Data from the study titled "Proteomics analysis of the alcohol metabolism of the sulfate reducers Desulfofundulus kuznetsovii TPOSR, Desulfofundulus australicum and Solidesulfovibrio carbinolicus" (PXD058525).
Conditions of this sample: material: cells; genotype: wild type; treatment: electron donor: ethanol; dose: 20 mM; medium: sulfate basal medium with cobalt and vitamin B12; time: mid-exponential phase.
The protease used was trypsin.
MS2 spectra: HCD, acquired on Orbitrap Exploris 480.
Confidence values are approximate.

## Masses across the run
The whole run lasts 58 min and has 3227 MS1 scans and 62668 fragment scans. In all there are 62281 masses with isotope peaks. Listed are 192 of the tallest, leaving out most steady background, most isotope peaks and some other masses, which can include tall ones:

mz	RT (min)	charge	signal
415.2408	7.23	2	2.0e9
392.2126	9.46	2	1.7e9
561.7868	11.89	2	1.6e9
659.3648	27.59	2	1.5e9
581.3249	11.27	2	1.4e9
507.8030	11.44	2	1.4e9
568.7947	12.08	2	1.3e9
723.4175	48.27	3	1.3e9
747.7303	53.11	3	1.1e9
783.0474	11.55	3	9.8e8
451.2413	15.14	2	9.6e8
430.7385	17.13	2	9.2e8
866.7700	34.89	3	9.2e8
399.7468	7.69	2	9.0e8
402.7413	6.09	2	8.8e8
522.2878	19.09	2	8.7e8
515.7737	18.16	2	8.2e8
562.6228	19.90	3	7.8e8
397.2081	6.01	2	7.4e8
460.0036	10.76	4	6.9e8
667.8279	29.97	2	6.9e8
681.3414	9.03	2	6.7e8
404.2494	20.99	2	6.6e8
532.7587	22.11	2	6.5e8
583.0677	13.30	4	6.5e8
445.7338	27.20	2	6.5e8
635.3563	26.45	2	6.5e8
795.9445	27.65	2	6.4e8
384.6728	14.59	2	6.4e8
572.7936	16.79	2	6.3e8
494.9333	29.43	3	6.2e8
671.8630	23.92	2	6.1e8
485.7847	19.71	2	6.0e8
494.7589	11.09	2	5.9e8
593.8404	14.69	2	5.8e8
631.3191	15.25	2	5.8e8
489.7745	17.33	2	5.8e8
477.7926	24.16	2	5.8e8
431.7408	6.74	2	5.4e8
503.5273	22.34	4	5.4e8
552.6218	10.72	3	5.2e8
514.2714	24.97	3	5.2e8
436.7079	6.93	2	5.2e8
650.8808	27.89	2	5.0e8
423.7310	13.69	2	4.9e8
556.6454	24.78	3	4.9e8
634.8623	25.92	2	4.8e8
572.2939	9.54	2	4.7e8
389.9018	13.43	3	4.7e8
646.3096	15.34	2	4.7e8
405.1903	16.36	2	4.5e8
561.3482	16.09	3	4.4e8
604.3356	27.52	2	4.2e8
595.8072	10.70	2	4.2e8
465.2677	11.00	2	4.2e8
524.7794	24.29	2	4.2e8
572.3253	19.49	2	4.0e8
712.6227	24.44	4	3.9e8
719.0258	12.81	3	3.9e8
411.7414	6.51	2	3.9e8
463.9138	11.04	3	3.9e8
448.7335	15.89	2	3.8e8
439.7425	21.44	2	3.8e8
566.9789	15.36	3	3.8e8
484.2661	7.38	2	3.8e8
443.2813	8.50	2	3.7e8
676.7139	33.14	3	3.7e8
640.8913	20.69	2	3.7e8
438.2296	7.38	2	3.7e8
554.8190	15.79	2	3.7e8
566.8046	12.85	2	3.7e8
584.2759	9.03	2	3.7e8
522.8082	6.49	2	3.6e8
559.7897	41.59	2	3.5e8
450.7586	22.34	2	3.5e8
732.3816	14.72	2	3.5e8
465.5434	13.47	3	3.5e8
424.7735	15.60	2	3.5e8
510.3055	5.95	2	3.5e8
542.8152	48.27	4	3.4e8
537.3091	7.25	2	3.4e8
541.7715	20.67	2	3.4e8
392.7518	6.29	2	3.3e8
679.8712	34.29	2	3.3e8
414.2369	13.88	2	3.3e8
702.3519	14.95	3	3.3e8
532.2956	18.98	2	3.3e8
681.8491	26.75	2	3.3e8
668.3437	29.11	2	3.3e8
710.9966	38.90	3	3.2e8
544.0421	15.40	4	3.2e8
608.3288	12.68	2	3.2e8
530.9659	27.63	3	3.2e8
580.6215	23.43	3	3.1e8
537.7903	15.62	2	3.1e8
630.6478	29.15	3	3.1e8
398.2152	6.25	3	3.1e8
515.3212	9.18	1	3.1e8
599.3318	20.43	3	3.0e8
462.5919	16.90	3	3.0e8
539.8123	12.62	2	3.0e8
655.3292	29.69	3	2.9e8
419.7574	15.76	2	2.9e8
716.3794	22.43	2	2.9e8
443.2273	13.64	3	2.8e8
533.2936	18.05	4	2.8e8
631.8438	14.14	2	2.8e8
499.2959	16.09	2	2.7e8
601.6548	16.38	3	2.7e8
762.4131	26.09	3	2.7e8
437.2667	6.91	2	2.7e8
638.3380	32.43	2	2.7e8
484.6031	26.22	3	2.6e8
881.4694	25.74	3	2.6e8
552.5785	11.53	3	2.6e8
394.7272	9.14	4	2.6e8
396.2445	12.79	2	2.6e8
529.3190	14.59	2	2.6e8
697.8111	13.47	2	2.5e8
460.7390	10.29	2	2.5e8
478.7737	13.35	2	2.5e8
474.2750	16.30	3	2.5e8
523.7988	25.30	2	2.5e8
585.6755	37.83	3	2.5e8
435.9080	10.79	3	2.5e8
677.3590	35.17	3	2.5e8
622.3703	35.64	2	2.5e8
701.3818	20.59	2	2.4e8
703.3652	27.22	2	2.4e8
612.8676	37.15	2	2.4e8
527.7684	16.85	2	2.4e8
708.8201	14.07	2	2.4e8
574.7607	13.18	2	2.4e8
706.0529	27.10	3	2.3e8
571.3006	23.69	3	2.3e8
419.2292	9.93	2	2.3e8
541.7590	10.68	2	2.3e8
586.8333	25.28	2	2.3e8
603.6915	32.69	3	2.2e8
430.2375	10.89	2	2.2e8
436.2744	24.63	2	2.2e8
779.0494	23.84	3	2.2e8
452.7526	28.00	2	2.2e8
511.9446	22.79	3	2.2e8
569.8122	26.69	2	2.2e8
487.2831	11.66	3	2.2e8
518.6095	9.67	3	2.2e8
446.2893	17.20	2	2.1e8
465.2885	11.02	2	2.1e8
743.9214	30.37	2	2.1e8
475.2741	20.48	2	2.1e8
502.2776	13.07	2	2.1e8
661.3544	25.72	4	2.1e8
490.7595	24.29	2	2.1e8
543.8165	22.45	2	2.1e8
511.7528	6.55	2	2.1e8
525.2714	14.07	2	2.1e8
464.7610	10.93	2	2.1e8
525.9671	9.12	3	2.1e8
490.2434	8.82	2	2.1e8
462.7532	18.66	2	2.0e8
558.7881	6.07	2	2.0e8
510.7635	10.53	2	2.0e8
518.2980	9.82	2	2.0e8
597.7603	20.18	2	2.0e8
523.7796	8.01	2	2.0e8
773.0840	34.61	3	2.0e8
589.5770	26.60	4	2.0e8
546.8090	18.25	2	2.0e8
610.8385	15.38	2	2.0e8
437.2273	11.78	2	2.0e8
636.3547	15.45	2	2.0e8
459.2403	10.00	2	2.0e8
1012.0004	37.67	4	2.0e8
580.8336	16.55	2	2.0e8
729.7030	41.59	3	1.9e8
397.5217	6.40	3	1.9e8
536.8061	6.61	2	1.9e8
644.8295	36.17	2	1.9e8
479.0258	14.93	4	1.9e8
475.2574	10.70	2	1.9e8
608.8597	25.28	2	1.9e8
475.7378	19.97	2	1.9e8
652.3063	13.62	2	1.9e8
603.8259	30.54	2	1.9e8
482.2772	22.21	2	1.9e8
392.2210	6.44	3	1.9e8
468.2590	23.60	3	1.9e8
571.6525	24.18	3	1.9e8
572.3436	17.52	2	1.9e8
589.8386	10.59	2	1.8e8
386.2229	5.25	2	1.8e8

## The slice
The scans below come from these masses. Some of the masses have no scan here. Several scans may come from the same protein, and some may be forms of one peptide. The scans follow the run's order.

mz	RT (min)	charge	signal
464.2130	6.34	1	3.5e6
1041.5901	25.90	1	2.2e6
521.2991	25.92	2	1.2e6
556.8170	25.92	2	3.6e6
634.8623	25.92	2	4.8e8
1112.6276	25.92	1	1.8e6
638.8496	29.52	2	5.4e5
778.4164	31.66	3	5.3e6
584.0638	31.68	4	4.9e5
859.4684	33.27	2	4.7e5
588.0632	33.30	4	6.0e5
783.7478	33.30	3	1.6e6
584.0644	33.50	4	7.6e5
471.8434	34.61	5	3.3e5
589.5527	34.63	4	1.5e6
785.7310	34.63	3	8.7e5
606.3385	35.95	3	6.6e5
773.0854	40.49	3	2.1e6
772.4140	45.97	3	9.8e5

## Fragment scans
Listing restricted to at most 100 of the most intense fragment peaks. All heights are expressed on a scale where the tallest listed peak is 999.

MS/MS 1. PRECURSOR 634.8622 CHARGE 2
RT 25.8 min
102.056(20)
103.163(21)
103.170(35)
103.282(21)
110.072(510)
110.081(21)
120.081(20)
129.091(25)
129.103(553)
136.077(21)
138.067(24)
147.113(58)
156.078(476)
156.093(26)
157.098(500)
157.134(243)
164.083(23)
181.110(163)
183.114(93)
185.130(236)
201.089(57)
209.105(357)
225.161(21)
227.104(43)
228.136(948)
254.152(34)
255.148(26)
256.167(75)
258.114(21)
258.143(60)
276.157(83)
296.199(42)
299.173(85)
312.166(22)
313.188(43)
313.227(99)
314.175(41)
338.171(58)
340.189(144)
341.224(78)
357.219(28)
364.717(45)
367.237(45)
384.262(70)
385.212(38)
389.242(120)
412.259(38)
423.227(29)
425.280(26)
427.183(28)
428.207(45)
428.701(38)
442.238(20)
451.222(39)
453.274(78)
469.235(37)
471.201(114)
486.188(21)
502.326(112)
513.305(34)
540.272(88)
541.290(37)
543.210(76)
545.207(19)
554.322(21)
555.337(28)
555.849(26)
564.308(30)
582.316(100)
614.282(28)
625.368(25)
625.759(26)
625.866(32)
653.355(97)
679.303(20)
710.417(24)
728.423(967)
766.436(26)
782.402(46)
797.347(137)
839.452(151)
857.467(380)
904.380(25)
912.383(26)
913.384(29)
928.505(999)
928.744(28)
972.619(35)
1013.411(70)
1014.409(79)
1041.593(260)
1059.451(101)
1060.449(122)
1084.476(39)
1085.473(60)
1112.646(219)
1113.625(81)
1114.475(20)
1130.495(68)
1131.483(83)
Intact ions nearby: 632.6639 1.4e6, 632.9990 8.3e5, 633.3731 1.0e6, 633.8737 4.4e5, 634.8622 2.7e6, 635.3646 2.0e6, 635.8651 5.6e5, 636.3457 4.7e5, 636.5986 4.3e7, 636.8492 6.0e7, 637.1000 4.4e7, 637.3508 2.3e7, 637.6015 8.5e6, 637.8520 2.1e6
Peptide candidates:
* GVALAEPELIEK, probability 99%
Explained peaks: 102.06 = imm. E, 129.10 = a2, 147.11 = y1, 157.10 = b2, 157.13 = internal AL-CO, 185.13 = internal AL, 201.09 = internal AE, 227.10 = internal EP, 228.14 = b3, 256.17 = internal ALA, 258.14 = y2-H2O, 276.16 = y2, 313.23 = a4, 314.18 = internal LAE, 340.19 = internal PEL, 341.22 = b4, 364.72 = y6^2+, 384.26 = a5, 385.21 = internal ALAE, 389.24 = y3, 412.26 = b5, 427.18 = internal AEPE, 453.27 = internal PELI, 469.24 = internal EPEL, 502.33 = y4, 582.32 = internal PELIE, 710.42 = y6-H2O, 728.42 = y6, 839.45 = y7-H2O, 857.47 = y7, 928.51 = y8, 1041.59 = y9

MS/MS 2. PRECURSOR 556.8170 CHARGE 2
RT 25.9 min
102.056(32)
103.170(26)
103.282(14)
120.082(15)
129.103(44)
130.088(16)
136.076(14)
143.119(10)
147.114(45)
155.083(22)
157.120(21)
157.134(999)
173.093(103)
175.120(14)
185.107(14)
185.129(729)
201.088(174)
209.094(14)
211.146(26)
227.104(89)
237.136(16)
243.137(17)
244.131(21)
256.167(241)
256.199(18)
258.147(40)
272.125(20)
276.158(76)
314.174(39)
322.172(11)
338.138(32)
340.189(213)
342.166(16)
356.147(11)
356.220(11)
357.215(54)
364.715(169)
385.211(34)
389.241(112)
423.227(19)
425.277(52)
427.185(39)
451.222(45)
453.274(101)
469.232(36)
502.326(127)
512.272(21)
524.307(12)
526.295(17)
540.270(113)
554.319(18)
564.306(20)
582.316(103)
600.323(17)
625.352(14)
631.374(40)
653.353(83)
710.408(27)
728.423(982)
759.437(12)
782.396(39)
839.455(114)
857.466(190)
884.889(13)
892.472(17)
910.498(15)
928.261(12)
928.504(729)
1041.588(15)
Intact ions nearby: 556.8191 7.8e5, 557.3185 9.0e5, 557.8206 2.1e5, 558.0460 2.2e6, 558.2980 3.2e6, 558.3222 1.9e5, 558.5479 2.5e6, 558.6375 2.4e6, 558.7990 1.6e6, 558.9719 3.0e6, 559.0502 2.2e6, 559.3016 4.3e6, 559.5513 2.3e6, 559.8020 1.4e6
Relative to scan 1, the neutral mass is about 156.09 Da lighter. The two peak together, so the shorter may have broken off the longer in the ion source. The peaks in common include scan 1's y2, y3, y4, y6, y6^2+, y7, y8 and y9. Shifted by that mass: that scan's b4 to 185.13 (b2 here), b5 to 256.17 (b3 here).
Peptide candidates:
* ALAEPELIEK, probability 99%
Explained peaks: 102.06 = imm. E, 129.10 = y1-H2O, 130.09 = y1-NH3, 147.11 = y1, 157.13 = a2, 173.09 = internal AE-CO, 185.13 = b2, 201.09 = internal AE, 209.09 = internal EP-H2O, 227.10 = internal EP, 243.14 = internal EL, 256.17 = b3, 258.15 = y2-H2O, 276.16 = y2, 314.17 = internal LAE, 338.14 = internal EPE-H2O, 340.19 = internal PEL, 356.15 = internal EPE, 356.22 = internal ELI, 357.22 = a4, 364.72 = y6^2+, 385.21 = b4, 389.24 = y3, 427.19 = internal AEPE, 453.27 = internal PELI, 469.23 = internal EPEL, 502.33 = y4, 582.32 = internal PELIE, 631.37 = y5, 710.41 = y6-H2O, 728.42 = y6, 839.46 = y7-H2O, 857.47 = y7, 910.50 = y8-H2O, 928.50 = y8, 1041.59 = y9

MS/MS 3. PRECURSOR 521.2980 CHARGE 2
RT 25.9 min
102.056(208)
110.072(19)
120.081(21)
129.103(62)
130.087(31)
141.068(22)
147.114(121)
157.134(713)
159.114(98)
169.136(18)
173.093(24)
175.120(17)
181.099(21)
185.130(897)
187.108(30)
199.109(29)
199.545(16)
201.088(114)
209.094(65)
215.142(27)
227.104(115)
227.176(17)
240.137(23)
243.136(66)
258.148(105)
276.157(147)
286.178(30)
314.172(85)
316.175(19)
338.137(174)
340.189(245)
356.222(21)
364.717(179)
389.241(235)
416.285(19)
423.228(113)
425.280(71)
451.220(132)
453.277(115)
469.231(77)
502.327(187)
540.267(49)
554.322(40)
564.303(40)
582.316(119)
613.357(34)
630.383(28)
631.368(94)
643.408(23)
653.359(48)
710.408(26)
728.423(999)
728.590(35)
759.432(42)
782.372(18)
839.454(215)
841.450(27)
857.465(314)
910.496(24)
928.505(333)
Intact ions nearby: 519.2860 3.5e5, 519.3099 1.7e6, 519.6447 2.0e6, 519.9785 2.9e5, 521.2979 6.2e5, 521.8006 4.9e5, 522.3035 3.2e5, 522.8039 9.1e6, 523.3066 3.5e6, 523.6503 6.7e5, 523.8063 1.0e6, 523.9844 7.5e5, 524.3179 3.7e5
Compared with scan 2, this peptide measures about 71.04 Da lighter. The two peak together, so the shorter may have broken off the longer in the ion source. Shared peaks include scan 2's y2, y3, y4, y5, y6, y6^2+, y7 and y8. Shifted by that mass: that scan's b3 to 185.13 (b2 here), b4 to 314.17 (b3 here).
Peptide candidates:
* LAEPELIEK, probability 99%
Explained peaks: 102.06 = imm. E, 129.10 = y1-H2O, 130.09 = y1-NH3, 147.11 = y1, 157.13 = a2, 173.09 = internal AE-CO, 185.13 = b2, 199.11 = internal EP-CO, 201.09 = internal AE, 209.09 = internal EP-H2O, 215.14 = internal EL-CO, 227.10 = internal EP, 227.18 = internal LI, 243.14 = internal EL, 258.15 = y2-H2O, 276.16 = y2, 286.18 = a3, 314.17 = b3, 340.19 = internal PEL, 356.22 = internal ELI, 364.72 = y6^2+, 389.24 = y3, 453.28 = internal PELI, 469.23 = internal EPEL, 502.33 = y4, 540.27 = b5, 582.32 = internal PELIE, 613.36 = y5-H2O, 631.37 = y5, 653.36 = b6, 710.41 = y6-H2O, 728.42 = y6, 839.45 = y7-H2O, 857.47 = y7, 910.50 = y8-H2O, 928.51 = y8

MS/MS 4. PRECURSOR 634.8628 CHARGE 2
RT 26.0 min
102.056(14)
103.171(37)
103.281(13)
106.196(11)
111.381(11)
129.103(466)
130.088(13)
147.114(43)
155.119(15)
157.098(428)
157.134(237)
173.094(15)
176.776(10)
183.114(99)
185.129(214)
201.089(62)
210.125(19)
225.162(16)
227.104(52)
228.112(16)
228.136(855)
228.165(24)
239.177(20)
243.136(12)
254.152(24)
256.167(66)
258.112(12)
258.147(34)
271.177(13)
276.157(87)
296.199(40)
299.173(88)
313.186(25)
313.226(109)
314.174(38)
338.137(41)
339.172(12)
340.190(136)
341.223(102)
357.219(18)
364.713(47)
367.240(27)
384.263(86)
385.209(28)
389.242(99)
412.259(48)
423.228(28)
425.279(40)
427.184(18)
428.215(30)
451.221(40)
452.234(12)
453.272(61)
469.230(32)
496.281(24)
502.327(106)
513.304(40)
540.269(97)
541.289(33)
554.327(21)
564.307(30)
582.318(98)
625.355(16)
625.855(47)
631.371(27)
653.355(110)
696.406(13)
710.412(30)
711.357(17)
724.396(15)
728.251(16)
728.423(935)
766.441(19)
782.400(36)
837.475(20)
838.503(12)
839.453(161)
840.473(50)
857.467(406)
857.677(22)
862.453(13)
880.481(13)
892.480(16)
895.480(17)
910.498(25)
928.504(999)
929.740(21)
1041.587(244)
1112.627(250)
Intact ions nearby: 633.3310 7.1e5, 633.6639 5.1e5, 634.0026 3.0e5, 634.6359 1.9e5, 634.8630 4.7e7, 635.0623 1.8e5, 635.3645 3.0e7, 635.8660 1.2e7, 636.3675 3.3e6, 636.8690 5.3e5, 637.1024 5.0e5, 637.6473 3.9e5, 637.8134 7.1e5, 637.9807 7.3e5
The same precursor as scan 1 and at about the same time. The peaks in common include scan 1's y2, y3, y4, y6, y6^2+, y7, y8 and y9.
Peptide candidates:
* GVALAEPELIEK, probability 99%
Explained peaks: 102.06 = imm. E, 129.10 = a2, 130.09 = y1-NH3, 147.11 = y1, 157.10 = b2, 157.13 = internal AL-CO, 173.09 = internal AE-CO, 185.13 = internal AL, 201.09 = internal AE, 210.13 = b3-H2O, 227.10 = internal EP, 228.14 = b3, 243.14 = internal EL, 256.17 = internal ALA, 258.15 = y2-H2O, 276.16 = y2, 313.23 = a4, 314.17 = internal LAE, 340.19 = internal PEL, 341.22 = b4, 364.71 = y6^2+, 384.26 = a5, 385.21 = internal ALAE, 389.24 = y3, 412.26 = b5, 427.18 = internal AEPE, 453.27 = internal PELI, 469.23 = internal EPEL, 502.33 = y4, 582.32 = internal PELIE, 625.86 = precursor-H2O^2+, 631.37 = y5, 710.41 = y6-H2O, 728.42 = y6, 839.45 = y7-H2O, 857.47 = y7, 880.48 = b9, 910.50 = y8-H2O, 928.50 = y8, 1041.59 = y9, 1112.63 = y10

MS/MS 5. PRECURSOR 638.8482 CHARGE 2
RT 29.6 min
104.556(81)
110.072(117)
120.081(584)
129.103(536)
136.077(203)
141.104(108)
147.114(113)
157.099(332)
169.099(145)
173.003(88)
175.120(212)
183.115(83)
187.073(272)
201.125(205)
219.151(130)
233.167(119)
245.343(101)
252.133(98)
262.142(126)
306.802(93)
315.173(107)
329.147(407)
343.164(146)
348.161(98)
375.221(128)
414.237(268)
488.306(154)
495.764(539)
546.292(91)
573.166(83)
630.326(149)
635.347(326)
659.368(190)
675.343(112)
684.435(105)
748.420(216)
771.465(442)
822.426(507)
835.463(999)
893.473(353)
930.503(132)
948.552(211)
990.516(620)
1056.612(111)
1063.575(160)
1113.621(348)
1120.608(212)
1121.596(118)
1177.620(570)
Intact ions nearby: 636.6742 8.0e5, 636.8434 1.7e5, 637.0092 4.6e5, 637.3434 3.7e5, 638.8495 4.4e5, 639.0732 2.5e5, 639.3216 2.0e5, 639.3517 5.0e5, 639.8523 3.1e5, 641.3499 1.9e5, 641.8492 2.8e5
Peptide candidates:
* VGGDISIM[Oxidation]LLDK, probability 99%
Explained peaks: 129.10 = a2, 147.11 = y1, 157.10 = b2, 262.14 = y2, 329.15 = b4, 343.16 = internal GGDI, 348.16 = internal SIM[Oxidation], 375.22 = y3, 488.31 = y4, 630.33 = precursor-NH3^2+, 635.35 = y5, 684.44 = y6-CH4SO, 748.42 = y6, 771.47 = y7-CH4SO, 835.46 = y7, 948.55 = y8, 1063.58 = y9, 1113.62 = y11-CH4SO, 1120.61 = y10, 1177.62 = y11
Probably co-isolated: GETPAYANWLR, 2+, precursor 639.32. Ions: 175.12 = y1, 187.07 = b2, 659.37 = y5, 822.43 = y6, 893.47 = y7, 990.52 = y8

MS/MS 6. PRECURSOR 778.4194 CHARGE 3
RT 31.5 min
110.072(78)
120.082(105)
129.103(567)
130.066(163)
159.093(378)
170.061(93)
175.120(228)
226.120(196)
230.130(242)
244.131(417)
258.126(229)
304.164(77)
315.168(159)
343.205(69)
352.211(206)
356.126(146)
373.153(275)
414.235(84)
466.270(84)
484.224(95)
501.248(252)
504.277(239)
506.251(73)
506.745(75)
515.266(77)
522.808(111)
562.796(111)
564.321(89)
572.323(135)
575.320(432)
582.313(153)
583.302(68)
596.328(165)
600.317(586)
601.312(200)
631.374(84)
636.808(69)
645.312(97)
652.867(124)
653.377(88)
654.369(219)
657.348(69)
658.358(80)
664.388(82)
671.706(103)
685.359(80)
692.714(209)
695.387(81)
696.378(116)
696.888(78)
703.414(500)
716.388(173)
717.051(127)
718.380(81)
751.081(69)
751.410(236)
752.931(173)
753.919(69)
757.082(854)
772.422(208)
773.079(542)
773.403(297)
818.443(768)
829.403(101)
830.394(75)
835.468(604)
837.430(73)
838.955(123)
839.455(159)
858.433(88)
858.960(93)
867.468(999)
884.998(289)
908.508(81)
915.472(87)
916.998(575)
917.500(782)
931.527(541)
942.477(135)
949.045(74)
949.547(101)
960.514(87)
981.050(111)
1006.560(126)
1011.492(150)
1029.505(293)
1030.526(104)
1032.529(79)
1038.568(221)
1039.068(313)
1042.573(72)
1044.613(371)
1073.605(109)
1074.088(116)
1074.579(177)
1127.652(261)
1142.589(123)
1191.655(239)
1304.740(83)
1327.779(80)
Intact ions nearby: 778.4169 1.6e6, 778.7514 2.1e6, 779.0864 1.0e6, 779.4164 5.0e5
Peptide candidates:
* WADKVGGDISIM[Oxidation]LLDKASLER, probability 99%
Explained peaks: 159.09 = imm. W, 175.12 = y1, 230.13 = a2, 244.13 = y4-NH3^2+, 258.13 = b2, 304.16 = y2, 315.17 = internal ADK, 343.21 = y6-H2O^2+, 352.21 = y6^2+, 373.15 = b3, 414.24 = internal ADKV, 466.27 = y8^2+, 484.22 = b4-NH3, 501.25 = b4, 504.28 = y4, 506.25 = b10-H2O^2+, 506.75 = b10-NH3^2+, 515.27 = b10^2+, 522.81 = y9^2+, 562.80 = b11-H2O^2+, 572.32 = a5, 575.32 = y5, 582.31 = b5-H2O, 596.33 = y10^2+, 600.32 = b5, 636.81 = b12-NH3^2+, 645.31 = b12^2+, 652.87 = y11^2+, 654.37 = y18^3+, 657.35 = b6, 664.39 = y12-CH4SO^2+, 692.71 = y19^3+, 696.38 = y12^2+, 703.41 = y6, 716.39 = y20^3+, 752.93 = y13^2+, 757.08 = precursor-CH4SO^3+, 772.42 = precursor-H2O^3+, 818.44 = y7, 829.40 = b8, 835.47 = y16-CH4SO^2+, 838.96 = y15^2+, 839.46 = y15^2+ 13C, 858.96 = y16-NH3^2+, 867.47 = y16^2+, 885.00 = y17-CH4SO^2+, 915.47 = b17^2+, 917.00 = y17^2+, 917.50 = y17^2+ 13C, 931.53 = y8, 942.48 = b9, 949.05 = y18-CH4SO^2+, 949.55 = y18-CH4SO^2+ 13C, 981.05 = y18^2+, 1006.56 = y19-CH4SO^2+, 1011.49 = b10-H2O, 1029.51 = b10, 1038.57 = y19^2+, 1039.07 = y19^2+ 13C, 1044.61 = y9, 1074.09 = y20^2+, 1127.65 = y10-CH4SO, 1142.59 = b11, 1191.66 = y10, 1304.74 = y11

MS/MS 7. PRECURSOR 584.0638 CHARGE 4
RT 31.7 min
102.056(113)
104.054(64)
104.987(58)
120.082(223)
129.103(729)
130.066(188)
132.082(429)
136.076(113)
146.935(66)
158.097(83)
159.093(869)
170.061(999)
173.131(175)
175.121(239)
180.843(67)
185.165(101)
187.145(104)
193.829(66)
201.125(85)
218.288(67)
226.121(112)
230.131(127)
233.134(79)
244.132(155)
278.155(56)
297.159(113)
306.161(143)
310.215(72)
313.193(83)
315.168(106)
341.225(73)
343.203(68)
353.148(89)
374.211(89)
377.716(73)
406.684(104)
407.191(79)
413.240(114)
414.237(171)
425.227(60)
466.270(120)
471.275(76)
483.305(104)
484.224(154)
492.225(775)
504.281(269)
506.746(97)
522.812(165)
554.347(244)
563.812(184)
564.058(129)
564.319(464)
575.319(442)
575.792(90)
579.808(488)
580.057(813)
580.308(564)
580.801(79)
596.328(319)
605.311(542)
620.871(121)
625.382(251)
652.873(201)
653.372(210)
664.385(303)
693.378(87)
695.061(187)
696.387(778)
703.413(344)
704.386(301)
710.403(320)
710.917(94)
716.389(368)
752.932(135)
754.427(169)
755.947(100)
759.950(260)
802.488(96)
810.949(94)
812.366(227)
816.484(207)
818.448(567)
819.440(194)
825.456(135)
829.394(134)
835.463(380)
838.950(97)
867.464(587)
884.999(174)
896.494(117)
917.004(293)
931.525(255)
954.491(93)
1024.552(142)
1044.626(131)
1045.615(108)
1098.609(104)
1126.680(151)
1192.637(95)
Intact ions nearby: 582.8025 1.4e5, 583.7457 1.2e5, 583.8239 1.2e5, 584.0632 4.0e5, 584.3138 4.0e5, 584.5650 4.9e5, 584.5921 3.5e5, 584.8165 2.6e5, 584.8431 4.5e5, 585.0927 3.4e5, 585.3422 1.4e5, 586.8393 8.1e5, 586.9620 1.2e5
Same neutral mass as scan 6, in a different charge state and at about the same time. The peaks in common include that scan's y10^2+, y11^2+, y12^2+, y13^2+, y15^2+, y16^2+, y17^2+ and y20^3+.
Peptide candidates:
* WADKVGGDISIM[Oxidation]LLDKASLER, probability 99%
Explained peaks: 102.06 = imm. E, 104.05 = imm. M, 159.09 = imm. W, 175.12 = y1, 230.13 = a2, 244.13 = y4-NH3^2+, 315.17 = internal ADK, 343.20 = y6-H2O^2+, 374.21 = internal IM[Oxidation]L, 406.68 = b8-NH3^2+, 414.24 = internal ADKV, 466.27 = y8^2+, 484.22 = b4-NH3, 504.28 = y4, 506.75 = b10-NH3^2+, 522.81 = y9^2+, 575.32 = y5, 579.81 = precursor-NH3^4+, 580.06 = precursor-NH3^4+ 13C, 580.31 = precursor-NH3^4+ 13C2, 596.33 = y10^2+, 620.87 = y11-CH4SO^2+, 652.87 = y11^2+, 653.37 = y11^2+ 13C, 664.39 = y12-CH4SO^2+, 696.39 = y12^2+, 703.41 = y6, 716.39 = y20^3+, 752.93 = y13^2+, 812.37 = b8-NH3, 818.45 = y7, 829.39 = b8, 835.46 = y16-CH4SO^2+, 838.95 = y15^2+, 867.46 = y16^2+, 885.00 = y17-CH4SO^2+, 917.00 = y17^2+, 931.53 = y8, 1044.63 = y9
Probably co-isolated: RAIAAAAEAAQGKPLVLVLGEMR, 4+, precursor 584.59. Ions: 306.16 = y2, 483.31 = b5, 492.23 = y4, 554.35 = b6, 605.31 = y5, 625.38 = b7, 704.39 = y6, 754.43 = b8, 1126.68 = y10

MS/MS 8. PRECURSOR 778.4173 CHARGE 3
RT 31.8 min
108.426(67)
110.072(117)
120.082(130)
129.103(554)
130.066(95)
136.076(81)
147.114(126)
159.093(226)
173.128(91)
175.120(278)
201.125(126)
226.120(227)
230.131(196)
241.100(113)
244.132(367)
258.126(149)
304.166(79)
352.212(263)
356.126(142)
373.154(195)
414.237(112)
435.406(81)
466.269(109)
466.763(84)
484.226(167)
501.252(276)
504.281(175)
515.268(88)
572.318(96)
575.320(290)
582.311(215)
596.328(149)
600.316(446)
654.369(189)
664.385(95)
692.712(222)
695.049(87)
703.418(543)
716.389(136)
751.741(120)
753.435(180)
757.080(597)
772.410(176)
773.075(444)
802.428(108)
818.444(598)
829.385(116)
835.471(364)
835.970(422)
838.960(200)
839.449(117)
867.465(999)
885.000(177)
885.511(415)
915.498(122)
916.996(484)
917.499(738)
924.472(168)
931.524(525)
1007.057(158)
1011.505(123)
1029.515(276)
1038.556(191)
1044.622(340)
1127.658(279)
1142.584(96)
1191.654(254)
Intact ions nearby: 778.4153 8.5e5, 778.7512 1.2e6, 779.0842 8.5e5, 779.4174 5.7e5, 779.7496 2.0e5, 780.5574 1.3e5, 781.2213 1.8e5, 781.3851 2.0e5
Same neutral mass as scan 7, at another charge and at about the same time. Recurring here: scan 7's y8, y8^2+, y9, y10^2+, y15^2+, y16^2+, y17^2+ and y20^3+.
Peptide candidates:
* WADKVGGDISIM[Oxidation]LLDKASLER, probability 99%
Explained peaks: 159.09 = imm. W, 173.13 = internal IS-CO, 175.12 = y1, 201.13 = internal IS, 230.13 = a2, 244.13 = y4-NH3^2+, 258.13 = b2, 304.17 = y2, 352.21 = y6^2+, 373.15 = b3, 414.24 = internal ADKV, 466.27 = y8^2+, 484.23 = b4-NH3, 501.25 = b4, 504.28 = y4, 515.27 = b10^2+, 575.32 = y5, 582.31 = b5-H2O, 596.33 = y10^2+, 600.32 = b5, 654.37 = y18^3+, 692.71 = y19^3+, 703.42 = y6, 716.39 = y20^3+, 757.08 = precursor-CH4SO^3+, 772.41 = precursor-H2O^3+, 818.44 = y7, 829.39 = b8, 835.47 = y16-CH4SO^2+, 835.97 = y16-CH4SO^2+ 13C, 838.96 = y15^2+, 867.47 = y16^2+, 885.00 = y17-CH4SO^2+, 915.50 = b17^2+, 917.00 = y17^2+, 917.50 = y17^2+ 13C, 924.47 = b9-H2O, 931.52 = y8, 1011.51 = b10-H2O, 1029.52 = b10, 1038.56 = y19^2+, 1044.62 = y9, 1127.66 = y10-CH4SO, 1142.58 = b11, 1191.65 = y10

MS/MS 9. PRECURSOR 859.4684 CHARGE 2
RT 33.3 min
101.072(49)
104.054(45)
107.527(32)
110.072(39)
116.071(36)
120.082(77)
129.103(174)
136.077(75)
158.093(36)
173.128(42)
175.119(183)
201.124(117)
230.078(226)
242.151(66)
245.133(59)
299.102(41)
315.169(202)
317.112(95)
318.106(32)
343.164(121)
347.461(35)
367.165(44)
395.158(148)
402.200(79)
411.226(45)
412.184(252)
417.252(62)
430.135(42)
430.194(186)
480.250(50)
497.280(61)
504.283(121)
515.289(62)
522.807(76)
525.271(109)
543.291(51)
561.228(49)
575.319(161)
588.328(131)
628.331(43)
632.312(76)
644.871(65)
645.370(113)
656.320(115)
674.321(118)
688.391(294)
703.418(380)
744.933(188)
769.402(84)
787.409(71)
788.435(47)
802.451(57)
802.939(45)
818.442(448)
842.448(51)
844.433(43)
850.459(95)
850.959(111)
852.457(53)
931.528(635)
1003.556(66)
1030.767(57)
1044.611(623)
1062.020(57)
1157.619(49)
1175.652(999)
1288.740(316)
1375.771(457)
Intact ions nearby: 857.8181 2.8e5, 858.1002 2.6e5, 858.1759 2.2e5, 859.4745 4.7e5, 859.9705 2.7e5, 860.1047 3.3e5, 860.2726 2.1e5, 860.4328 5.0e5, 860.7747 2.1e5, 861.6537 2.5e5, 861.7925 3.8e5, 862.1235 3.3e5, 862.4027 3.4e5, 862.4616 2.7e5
Compared with scan 7, this peptide measures about 615.30 Da lighter. Recurring here: that scan's y1, y4, y5, y6, y7, y8, y9 and y9^2+.
Peptide candidates:
* GGDISIMLLDKASLER, probability 99%
Explained peaks: 104.05 = imm. M, 158.09 = y1-NH3, 173.13 = internal IS-CO, 175.12 = y1, 201.12 = internal IS, 230.08 = b3, 245.13 = internal IM, 315.17 = a4, 343.16 = b4, 402.20 = a5, 412.18 = b5-H2O, 417.25 = y3, 430.19 = b5, 504.28 = y4, 522.81 = y9^2+, 525.27 = b6-H2O, 575.32 = y5, 588.33 = y10^2+, 644.87 = y11^2+, 656.32 = b7-H2O, 674.32 = b7, 688.39 = y12^2+, 703.42 = y6, 744.93 = y13^2+, 769.40 = b8-H2O, 787.41 = b8, 802.45 = y14^2+, 818.44 = y7, 850.46 = precursor-H2O^2+, 850.96 = precursor-NH3^2+, 931.53 = y8, 1044.61 = y9, 1175.65 = y10, 1288.74 = y11, 1375.77 = y12

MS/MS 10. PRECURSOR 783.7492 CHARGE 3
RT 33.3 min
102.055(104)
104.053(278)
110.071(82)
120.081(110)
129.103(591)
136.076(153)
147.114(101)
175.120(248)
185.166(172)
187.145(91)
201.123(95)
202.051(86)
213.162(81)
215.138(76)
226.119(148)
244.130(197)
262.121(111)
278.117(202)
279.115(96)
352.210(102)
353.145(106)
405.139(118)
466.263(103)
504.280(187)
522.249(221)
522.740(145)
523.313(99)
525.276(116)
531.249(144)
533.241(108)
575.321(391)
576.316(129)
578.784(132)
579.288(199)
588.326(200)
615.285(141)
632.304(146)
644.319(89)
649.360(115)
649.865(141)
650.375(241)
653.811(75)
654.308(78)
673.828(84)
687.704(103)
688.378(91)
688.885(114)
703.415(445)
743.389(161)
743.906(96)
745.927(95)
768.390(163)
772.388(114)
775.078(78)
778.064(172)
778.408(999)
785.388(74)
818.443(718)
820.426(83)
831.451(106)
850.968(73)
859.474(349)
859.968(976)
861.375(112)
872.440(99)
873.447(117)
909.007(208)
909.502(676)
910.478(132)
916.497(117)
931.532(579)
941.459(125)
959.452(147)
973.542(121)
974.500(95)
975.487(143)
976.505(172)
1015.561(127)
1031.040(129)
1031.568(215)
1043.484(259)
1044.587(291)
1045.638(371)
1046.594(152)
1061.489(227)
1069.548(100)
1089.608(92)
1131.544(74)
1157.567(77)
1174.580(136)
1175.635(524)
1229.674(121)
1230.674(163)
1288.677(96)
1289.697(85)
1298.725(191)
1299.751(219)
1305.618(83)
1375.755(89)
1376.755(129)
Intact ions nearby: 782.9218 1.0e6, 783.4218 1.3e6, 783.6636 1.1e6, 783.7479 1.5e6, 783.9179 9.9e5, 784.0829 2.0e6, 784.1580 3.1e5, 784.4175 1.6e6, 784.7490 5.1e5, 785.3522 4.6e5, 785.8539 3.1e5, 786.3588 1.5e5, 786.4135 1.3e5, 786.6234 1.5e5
Compared with scan 6, this peptide measures about 15.99 Da heavier. Shared peaks include scan 6's y1, y4, y5, y6, y6^2+, y7, y8 and y8^2+.
Peptide candidates:
* W[Dioxidation]ADKVGGDISIMLLDKASLER, probability 90%
Explained peaks: 102.06 = imm. E, 104.05 = imm. M, 175.12 = y1, 201.12 = internal IS, 244.13 = y4-NH3^2+, 262.12 = a2, 352.21 = y6^2+, 405.14 = b3, 466.26 = y8^2+, 504.28 = y4, 522.25 = b10-H2O^2+, 522.74 = b10-NH3^2+, 531.25 = b10^2+, 533.24 = b4, 575.32 = y5, 578.78 = b11-H2O^2+, 579.29 = b11-NH3^2+, 588.33 = y10^2+, 615.29 = b5-NH3, 632.30 = b5, 688.38 = y12^2+, 688.89 = y12^2+ 13C, 703.42 = y6, 778.06 = precursor-NH3^3+, 818.44 = y7, 859.47 = y16^2+, 861.38 = b8, 909.01 = y17^2+, 931.53 = y8, 1043.48 = b10-H2O, 1044.59 = y9, 1061.49 = b10, 1157.57 = b11-NH3, 1174.58 = b11, 1175.64 = y10, 1305.62 = b12, 1375.76 = y12, 1376.76 = y12 13C

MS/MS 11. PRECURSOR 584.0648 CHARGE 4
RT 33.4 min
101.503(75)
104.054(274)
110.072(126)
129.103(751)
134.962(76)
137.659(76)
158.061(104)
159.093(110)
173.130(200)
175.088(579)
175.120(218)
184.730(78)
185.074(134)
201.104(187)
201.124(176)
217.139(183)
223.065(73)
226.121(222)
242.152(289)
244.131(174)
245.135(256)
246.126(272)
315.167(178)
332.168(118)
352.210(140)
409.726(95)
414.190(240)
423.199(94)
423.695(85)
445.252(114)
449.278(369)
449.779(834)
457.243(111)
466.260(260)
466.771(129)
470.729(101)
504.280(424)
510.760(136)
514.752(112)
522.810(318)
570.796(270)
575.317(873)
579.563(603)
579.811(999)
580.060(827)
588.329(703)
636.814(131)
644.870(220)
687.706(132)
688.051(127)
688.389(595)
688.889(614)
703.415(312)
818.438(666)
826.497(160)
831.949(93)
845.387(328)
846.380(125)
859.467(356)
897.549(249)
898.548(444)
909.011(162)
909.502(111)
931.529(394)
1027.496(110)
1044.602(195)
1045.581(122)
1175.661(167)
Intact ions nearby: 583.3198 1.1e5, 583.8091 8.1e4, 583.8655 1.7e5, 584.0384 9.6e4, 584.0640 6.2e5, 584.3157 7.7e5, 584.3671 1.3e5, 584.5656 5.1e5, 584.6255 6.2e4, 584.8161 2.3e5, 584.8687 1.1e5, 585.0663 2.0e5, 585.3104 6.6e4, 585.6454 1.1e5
The same neutral mass as scan 8, at another charge, but 2 min later. A modification may sit on another residue here, which would move the fragments between the two sites. The peaks in common include scan 8's y4, y5, y6, y6^2+, y7, y8, y8^2+ and y9.
Peptide candidates:
* W[Oxidation]ADKVGGDISIMLLDKASLER, probability 99%
Explained peaks: 104.05 = imm. M, 159.09 = imm. W, 173.13 = internal IS-CO, 175.09 = a1, 175.12 = y1, 201.12 = internal IS, 217.14 = internal IM-CO, 244.13 = y4-NH3^2+, 245.14 = internal IM, 246.13 = a2, 315.17 = internal ADK, 332.17 = internal SIM, 352.21 = y6^2+, 409.73 = y7^2+, 414.19 = b8-H2O^2+, 423.20 = b8^2+, 445.25 = internal ISIM, 466.26 = y8^2+, 470.73 = b9-H2O^2+, 504.28 = y4, 522.81 = y9^2+, 570.80 = b11-H2O^2+, 575.32 = y5, 579.56 = precursor-H2O^4+, 579.81 = precursor-NH3^4+, 580.06 = precursor-NH3^4+ 13C, 588.33 = y10^2+, 636.81 = b12-NH3^2+, 644.87 = y11^2+, 688.39 = y12^2+, 688.89 = y12^2+ 13C, 703.42 = y6, 818.44 = y7, 845.39 = b8, 859.47 = y16^2+, 909.01 = y17^2+, 931.53 = y8, 1027.50 = b10-H2O, 1044.60 = y9, 1175.66 = y10

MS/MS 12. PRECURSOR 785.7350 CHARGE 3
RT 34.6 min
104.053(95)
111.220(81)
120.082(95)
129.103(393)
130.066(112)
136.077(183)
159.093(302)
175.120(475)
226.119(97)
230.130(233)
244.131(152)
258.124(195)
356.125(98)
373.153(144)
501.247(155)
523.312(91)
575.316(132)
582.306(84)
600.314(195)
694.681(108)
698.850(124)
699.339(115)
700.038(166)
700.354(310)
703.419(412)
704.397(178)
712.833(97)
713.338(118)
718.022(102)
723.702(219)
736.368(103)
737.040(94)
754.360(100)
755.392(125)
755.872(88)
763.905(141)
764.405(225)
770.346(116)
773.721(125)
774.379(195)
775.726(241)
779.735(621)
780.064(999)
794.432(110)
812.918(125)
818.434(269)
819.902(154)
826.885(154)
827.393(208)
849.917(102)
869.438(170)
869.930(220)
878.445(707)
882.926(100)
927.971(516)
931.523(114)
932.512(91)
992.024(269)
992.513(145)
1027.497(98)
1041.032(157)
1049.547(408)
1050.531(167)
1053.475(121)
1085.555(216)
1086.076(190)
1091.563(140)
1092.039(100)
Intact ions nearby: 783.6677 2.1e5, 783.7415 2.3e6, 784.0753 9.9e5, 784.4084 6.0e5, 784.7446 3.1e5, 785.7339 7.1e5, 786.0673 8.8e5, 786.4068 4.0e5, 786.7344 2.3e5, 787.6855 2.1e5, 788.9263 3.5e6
Against scan 10, this peptide measures about 5.96 Da heavier. The peaks in common include that scan's y1, y5, y6, y7 and y8.
Peptide candidates:
* WADKVGGDISIMLLDKASLER and a potassium ion in place of a proton (+37.956 Da), position not fixed by the fragments, probability 90%
Explained peaks: 104.05 = imm. M, 159.09 = imm. W, 175.12 = y1, 230.13 = a2, 244.13 = y4-NH3^2+, 258.12 = b2, 373.15 = b3, 501.25 = b4, 575.32 = y5, 582.31 = b5-H2O, 600.31 = b5, 703.42 = y6, 712.83 = b13^2+, 713.34 = b13^2+ 13C, 723.70 = y20^3+, 779.74 = precursor-H2O^3+, 780.06 = precursor-NH3^3+, 812.92 = y14-NH3^2+, 818.43 = y7, 826.89 = b15^2+, 827.39 = b15^2+ 13C, 849.92 = y15^2+, 869.44 = y16-H2O^2+, 869.93 = y16-NH3^2+, 878.45 = y16^2+, 927.97 = y17^2+, 931.52 = y8, 992.02 = y18^2+, 1041.03 = y19-NH3^2+, 1049.55 = y19^2+

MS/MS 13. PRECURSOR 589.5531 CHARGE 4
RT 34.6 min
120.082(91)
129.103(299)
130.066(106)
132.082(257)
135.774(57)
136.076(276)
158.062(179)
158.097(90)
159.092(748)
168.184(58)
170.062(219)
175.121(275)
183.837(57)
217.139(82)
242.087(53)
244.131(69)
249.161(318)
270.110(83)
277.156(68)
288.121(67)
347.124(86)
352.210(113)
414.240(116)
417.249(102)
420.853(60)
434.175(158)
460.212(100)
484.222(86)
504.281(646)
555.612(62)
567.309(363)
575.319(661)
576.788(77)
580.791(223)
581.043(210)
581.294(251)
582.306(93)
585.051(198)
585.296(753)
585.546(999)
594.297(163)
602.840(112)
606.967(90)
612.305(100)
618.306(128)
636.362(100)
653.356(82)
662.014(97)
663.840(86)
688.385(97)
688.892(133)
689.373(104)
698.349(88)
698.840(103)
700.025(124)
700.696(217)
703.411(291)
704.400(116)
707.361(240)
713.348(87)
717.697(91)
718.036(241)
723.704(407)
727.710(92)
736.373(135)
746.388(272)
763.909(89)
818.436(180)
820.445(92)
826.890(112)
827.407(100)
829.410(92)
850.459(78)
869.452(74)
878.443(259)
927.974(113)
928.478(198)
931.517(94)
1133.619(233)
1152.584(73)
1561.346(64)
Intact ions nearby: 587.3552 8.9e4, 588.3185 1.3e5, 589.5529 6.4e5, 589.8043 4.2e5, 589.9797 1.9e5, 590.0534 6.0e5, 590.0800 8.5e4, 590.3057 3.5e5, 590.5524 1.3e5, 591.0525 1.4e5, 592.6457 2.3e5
The same neutral mass as scan 12, in a different charge state and at about the same time. The peaks in common include that scan's y1, y5, y6, y7, y8, y16^2+, y17^2+ and y20^3+.
Peptide candidates:
* WADKVGGDISIMLLDKASLER plus a potassium ion in place of a proton (+37.956 Da), site not determined, probability 90%
Explained peaks: 159.09 = imm. W, 175.12 = y1, 244.13 = y4-NH3^2+, 352.21 = y6^2+, 417.25 = y3, 434.18 = b8^2+, 484.22 = b4-NH3, 504.28 = y4, 575.32 = y5, 582.31 = b5-H2O, 585.05 = precursor-H2O^4+, 585.30 = precursor-NH3^4+, 585.55 = precursor-NH3^4+ 13C, 594.30 = b16^3+, 636.36 = y11-NH3^2+, 688.39 = y12^2+, 688.89 = y12^2+ 13C, 700.03 = y19^3+, 703.41 = y6, 723.70 = y20^3+, 818.44 = y7, 826.89 = b15^2+, 878.44 = y16^2+, 927.97 = y17^2+, 928.48 = y17^2+ 13C, 931.52 = y8

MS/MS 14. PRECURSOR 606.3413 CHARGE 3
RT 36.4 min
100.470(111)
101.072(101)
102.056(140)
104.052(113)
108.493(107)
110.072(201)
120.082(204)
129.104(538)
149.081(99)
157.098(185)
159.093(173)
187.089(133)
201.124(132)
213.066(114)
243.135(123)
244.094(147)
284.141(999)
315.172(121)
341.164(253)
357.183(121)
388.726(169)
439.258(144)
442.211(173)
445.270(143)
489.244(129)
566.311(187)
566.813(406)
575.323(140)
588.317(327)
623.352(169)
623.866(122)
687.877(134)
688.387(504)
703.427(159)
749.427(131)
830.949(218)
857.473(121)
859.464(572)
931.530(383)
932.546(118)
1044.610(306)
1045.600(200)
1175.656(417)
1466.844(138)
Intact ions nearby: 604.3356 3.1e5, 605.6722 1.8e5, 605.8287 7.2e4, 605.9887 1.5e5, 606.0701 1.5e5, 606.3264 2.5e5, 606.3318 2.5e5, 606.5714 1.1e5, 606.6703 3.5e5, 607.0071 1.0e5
Relative to scan 9, the neutral mass is about 99.08 Da heavier. The peaks in common include scan 9's y5, y8, y9, y10, y10^2+ and y12^2+.
Peptide candidates:
* VGGDISIMLLDKASLER, probability 90%
Explained peaks: 102.06 = imm. E, 104.05 = imm. M, 129.10 = a2, 157.10 = b2, 575.32 = y5, 588.32 = y10^2+, 688.39 = y12^2+, 830.95 = y15^2+, 859.46 = y16^2+, 931.53 = y8, 1044.61 = y9, 1175.66 = y10

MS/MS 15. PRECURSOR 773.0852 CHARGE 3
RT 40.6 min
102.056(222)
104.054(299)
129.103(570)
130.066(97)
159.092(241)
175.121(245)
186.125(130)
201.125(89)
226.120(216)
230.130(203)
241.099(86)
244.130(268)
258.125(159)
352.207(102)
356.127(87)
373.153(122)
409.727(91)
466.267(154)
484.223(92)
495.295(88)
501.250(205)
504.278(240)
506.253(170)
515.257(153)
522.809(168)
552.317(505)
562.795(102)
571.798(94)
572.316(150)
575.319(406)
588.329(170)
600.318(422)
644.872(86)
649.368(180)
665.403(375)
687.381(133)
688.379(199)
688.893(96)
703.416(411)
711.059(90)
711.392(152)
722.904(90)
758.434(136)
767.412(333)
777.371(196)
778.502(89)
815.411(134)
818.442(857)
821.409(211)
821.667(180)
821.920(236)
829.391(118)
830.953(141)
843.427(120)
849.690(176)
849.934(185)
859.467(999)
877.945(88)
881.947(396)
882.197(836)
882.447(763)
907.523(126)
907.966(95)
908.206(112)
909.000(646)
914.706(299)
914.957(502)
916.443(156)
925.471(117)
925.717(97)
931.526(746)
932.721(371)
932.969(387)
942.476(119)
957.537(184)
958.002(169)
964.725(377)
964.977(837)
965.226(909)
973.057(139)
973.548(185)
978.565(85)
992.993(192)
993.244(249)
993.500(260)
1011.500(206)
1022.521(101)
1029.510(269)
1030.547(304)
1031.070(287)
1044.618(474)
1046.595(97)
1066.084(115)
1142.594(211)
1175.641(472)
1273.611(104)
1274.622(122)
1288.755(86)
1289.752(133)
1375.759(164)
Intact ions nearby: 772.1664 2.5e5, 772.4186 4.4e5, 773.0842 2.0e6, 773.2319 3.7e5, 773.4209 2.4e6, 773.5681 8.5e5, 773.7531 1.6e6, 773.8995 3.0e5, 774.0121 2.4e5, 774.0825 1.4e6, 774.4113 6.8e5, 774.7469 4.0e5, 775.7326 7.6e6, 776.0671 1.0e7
Relative to scan 7, this peptide measures about 15.99 Da lighter. Recurring here: scan 7's y4, y5, y6, y7, y8, y8^2+, y9 and y9^2+. Moved by the same mass, divided by the ion's charge: scan 7's y10^2+ to 588.33, y11^2+ to 644.87, y15^2+ to 830.95, y16^2+ to 859.47, y17^2+ to 909.00.
Peptide candidates:
* WADKVGGDISIMLLDKASLER, probability 99%
Explained peaks: 102.06 = imm. E, 104.05 = imm. M, 159.09 = imm. W, 175.12 = y1, 201.13 = internal IS, 230.13 = a2, 244.13 = y4-NH3^2+, 258.13 = b2, 352.21 = y6^2+, 373.15 = b3, 409.73 = y7^2+, 466.27 = y8^2+, 484.22 = b4-NH3, 501.25 = b4, 504.28 = y4, 506.25 = b10-H2O^2+, 515.26 = b10^2+, 522.81 = y9^2+, 562.80 = b11-H2O^2+, 571.80 = b11^2+, 575.32 = y5, 588.33 = y10^2+, 600.32 = b5, 644.87 = y11^2+, 687.38 = y19^3+, 703.42 = y6, 711.06 = y20^3+, 711.39 = y20^3+ 13C, 767.41 = precursor-NH3^3+, 818.44 = y7, 829.39 = b8, 830.95 = y15^2+, 859.47 = y16^2+, 909.00 = y17^2+, 931.53 = y8, 942.48 = b9, 973.06 = y18^2+, 1011.50 = b10-H2O, 1029.51 = b10, 1044.62 = y9, 1066.08 = y20^2+, 1142.59 = b11, 1175.64 = y10, 1288.76 = y11, 1289.75 = y11 13C, 1375.76 = y12

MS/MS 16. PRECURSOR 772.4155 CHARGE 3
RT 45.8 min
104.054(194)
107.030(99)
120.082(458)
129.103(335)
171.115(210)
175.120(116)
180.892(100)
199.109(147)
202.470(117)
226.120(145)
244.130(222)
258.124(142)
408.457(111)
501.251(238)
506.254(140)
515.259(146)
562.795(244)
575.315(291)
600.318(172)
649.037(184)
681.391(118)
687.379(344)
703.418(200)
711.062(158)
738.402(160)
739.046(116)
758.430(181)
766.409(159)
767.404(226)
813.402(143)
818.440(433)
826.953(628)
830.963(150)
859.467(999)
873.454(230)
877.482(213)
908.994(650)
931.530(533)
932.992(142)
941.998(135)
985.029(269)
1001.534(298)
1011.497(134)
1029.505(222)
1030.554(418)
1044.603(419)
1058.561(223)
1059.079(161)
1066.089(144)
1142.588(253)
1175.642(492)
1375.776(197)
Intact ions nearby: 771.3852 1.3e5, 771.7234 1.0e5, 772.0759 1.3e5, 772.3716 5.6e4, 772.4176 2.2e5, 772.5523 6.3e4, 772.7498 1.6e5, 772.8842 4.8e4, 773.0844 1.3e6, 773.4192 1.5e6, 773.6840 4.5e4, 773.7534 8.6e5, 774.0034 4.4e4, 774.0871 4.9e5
Peptide candidates: no confident match

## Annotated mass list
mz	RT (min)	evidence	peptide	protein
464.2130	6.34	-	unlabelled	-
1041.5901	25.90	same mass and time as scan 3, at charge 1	LAEPELIEK	aprA
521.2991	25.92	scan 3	LAEPELIEK	aprA
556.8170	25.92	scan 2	ALAEPELIEK	aprA
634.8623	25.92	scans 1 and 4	GVALAEPELIEK	aprA
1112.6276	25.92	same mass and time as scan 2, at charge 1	ALAEPELIEK	aprA
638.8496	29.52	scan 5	VGGDISIM[Oxidation]LLDK	aprA
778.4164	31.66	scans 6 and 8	WADKVGGDISIM[Oxidation]LLDKASLER	aprA
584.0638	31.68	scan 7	WADKVGGDISIM[Oxidation]LLDKASLER	aprA
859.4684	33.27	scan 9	GGDISIMLLDKASLER	aprA
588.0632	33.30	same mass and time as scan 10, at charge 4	W[Dioxidation]ADKVGGDISIMLLDKASLER	aprA
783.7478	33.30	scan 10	W[Dioxidation]ADKVGGDISIMLLDKASLER	aprA
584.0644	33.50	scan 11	W[Oxidation]ADKVGGDISIMLLDKASLER	aprA
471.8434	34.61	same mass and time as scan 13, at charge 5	WADKVGGDISIMLLDKASLER and a potassium ion in place of a proton (+37.956 Da), position not fixed by the fragments	aprA
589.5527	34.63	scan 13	WADKVGGDISIMLLDKASLER with a potassium ion in place of a proton (+37.956 Da); the site is not settled	aprA
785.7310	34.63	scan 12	WADKVGGDISIMLLDKASLER with a potassium ion in place of a proton (+37.956 Da); the site is not settled	aprA
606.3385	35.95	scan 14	VGGDISIMLLDKASLER	aprA
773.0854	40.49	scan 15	WADKVGGDISIMLLDKASLER	aprA
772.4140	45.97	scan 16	unlabelled	-

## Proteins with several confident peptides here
- Scans 1, 2, 3, 4, 5, 6, 7, 8, 9, 10, 11, 12, 13, 14 and 15: 7 peptides of Adenylyl-sulfate reductase subunit alpha (aprA, A0A4P6HRV0, Solidesulfovibrio carbinolicus). These scans cover residues 12-23 and 46-66 of its 666 residues.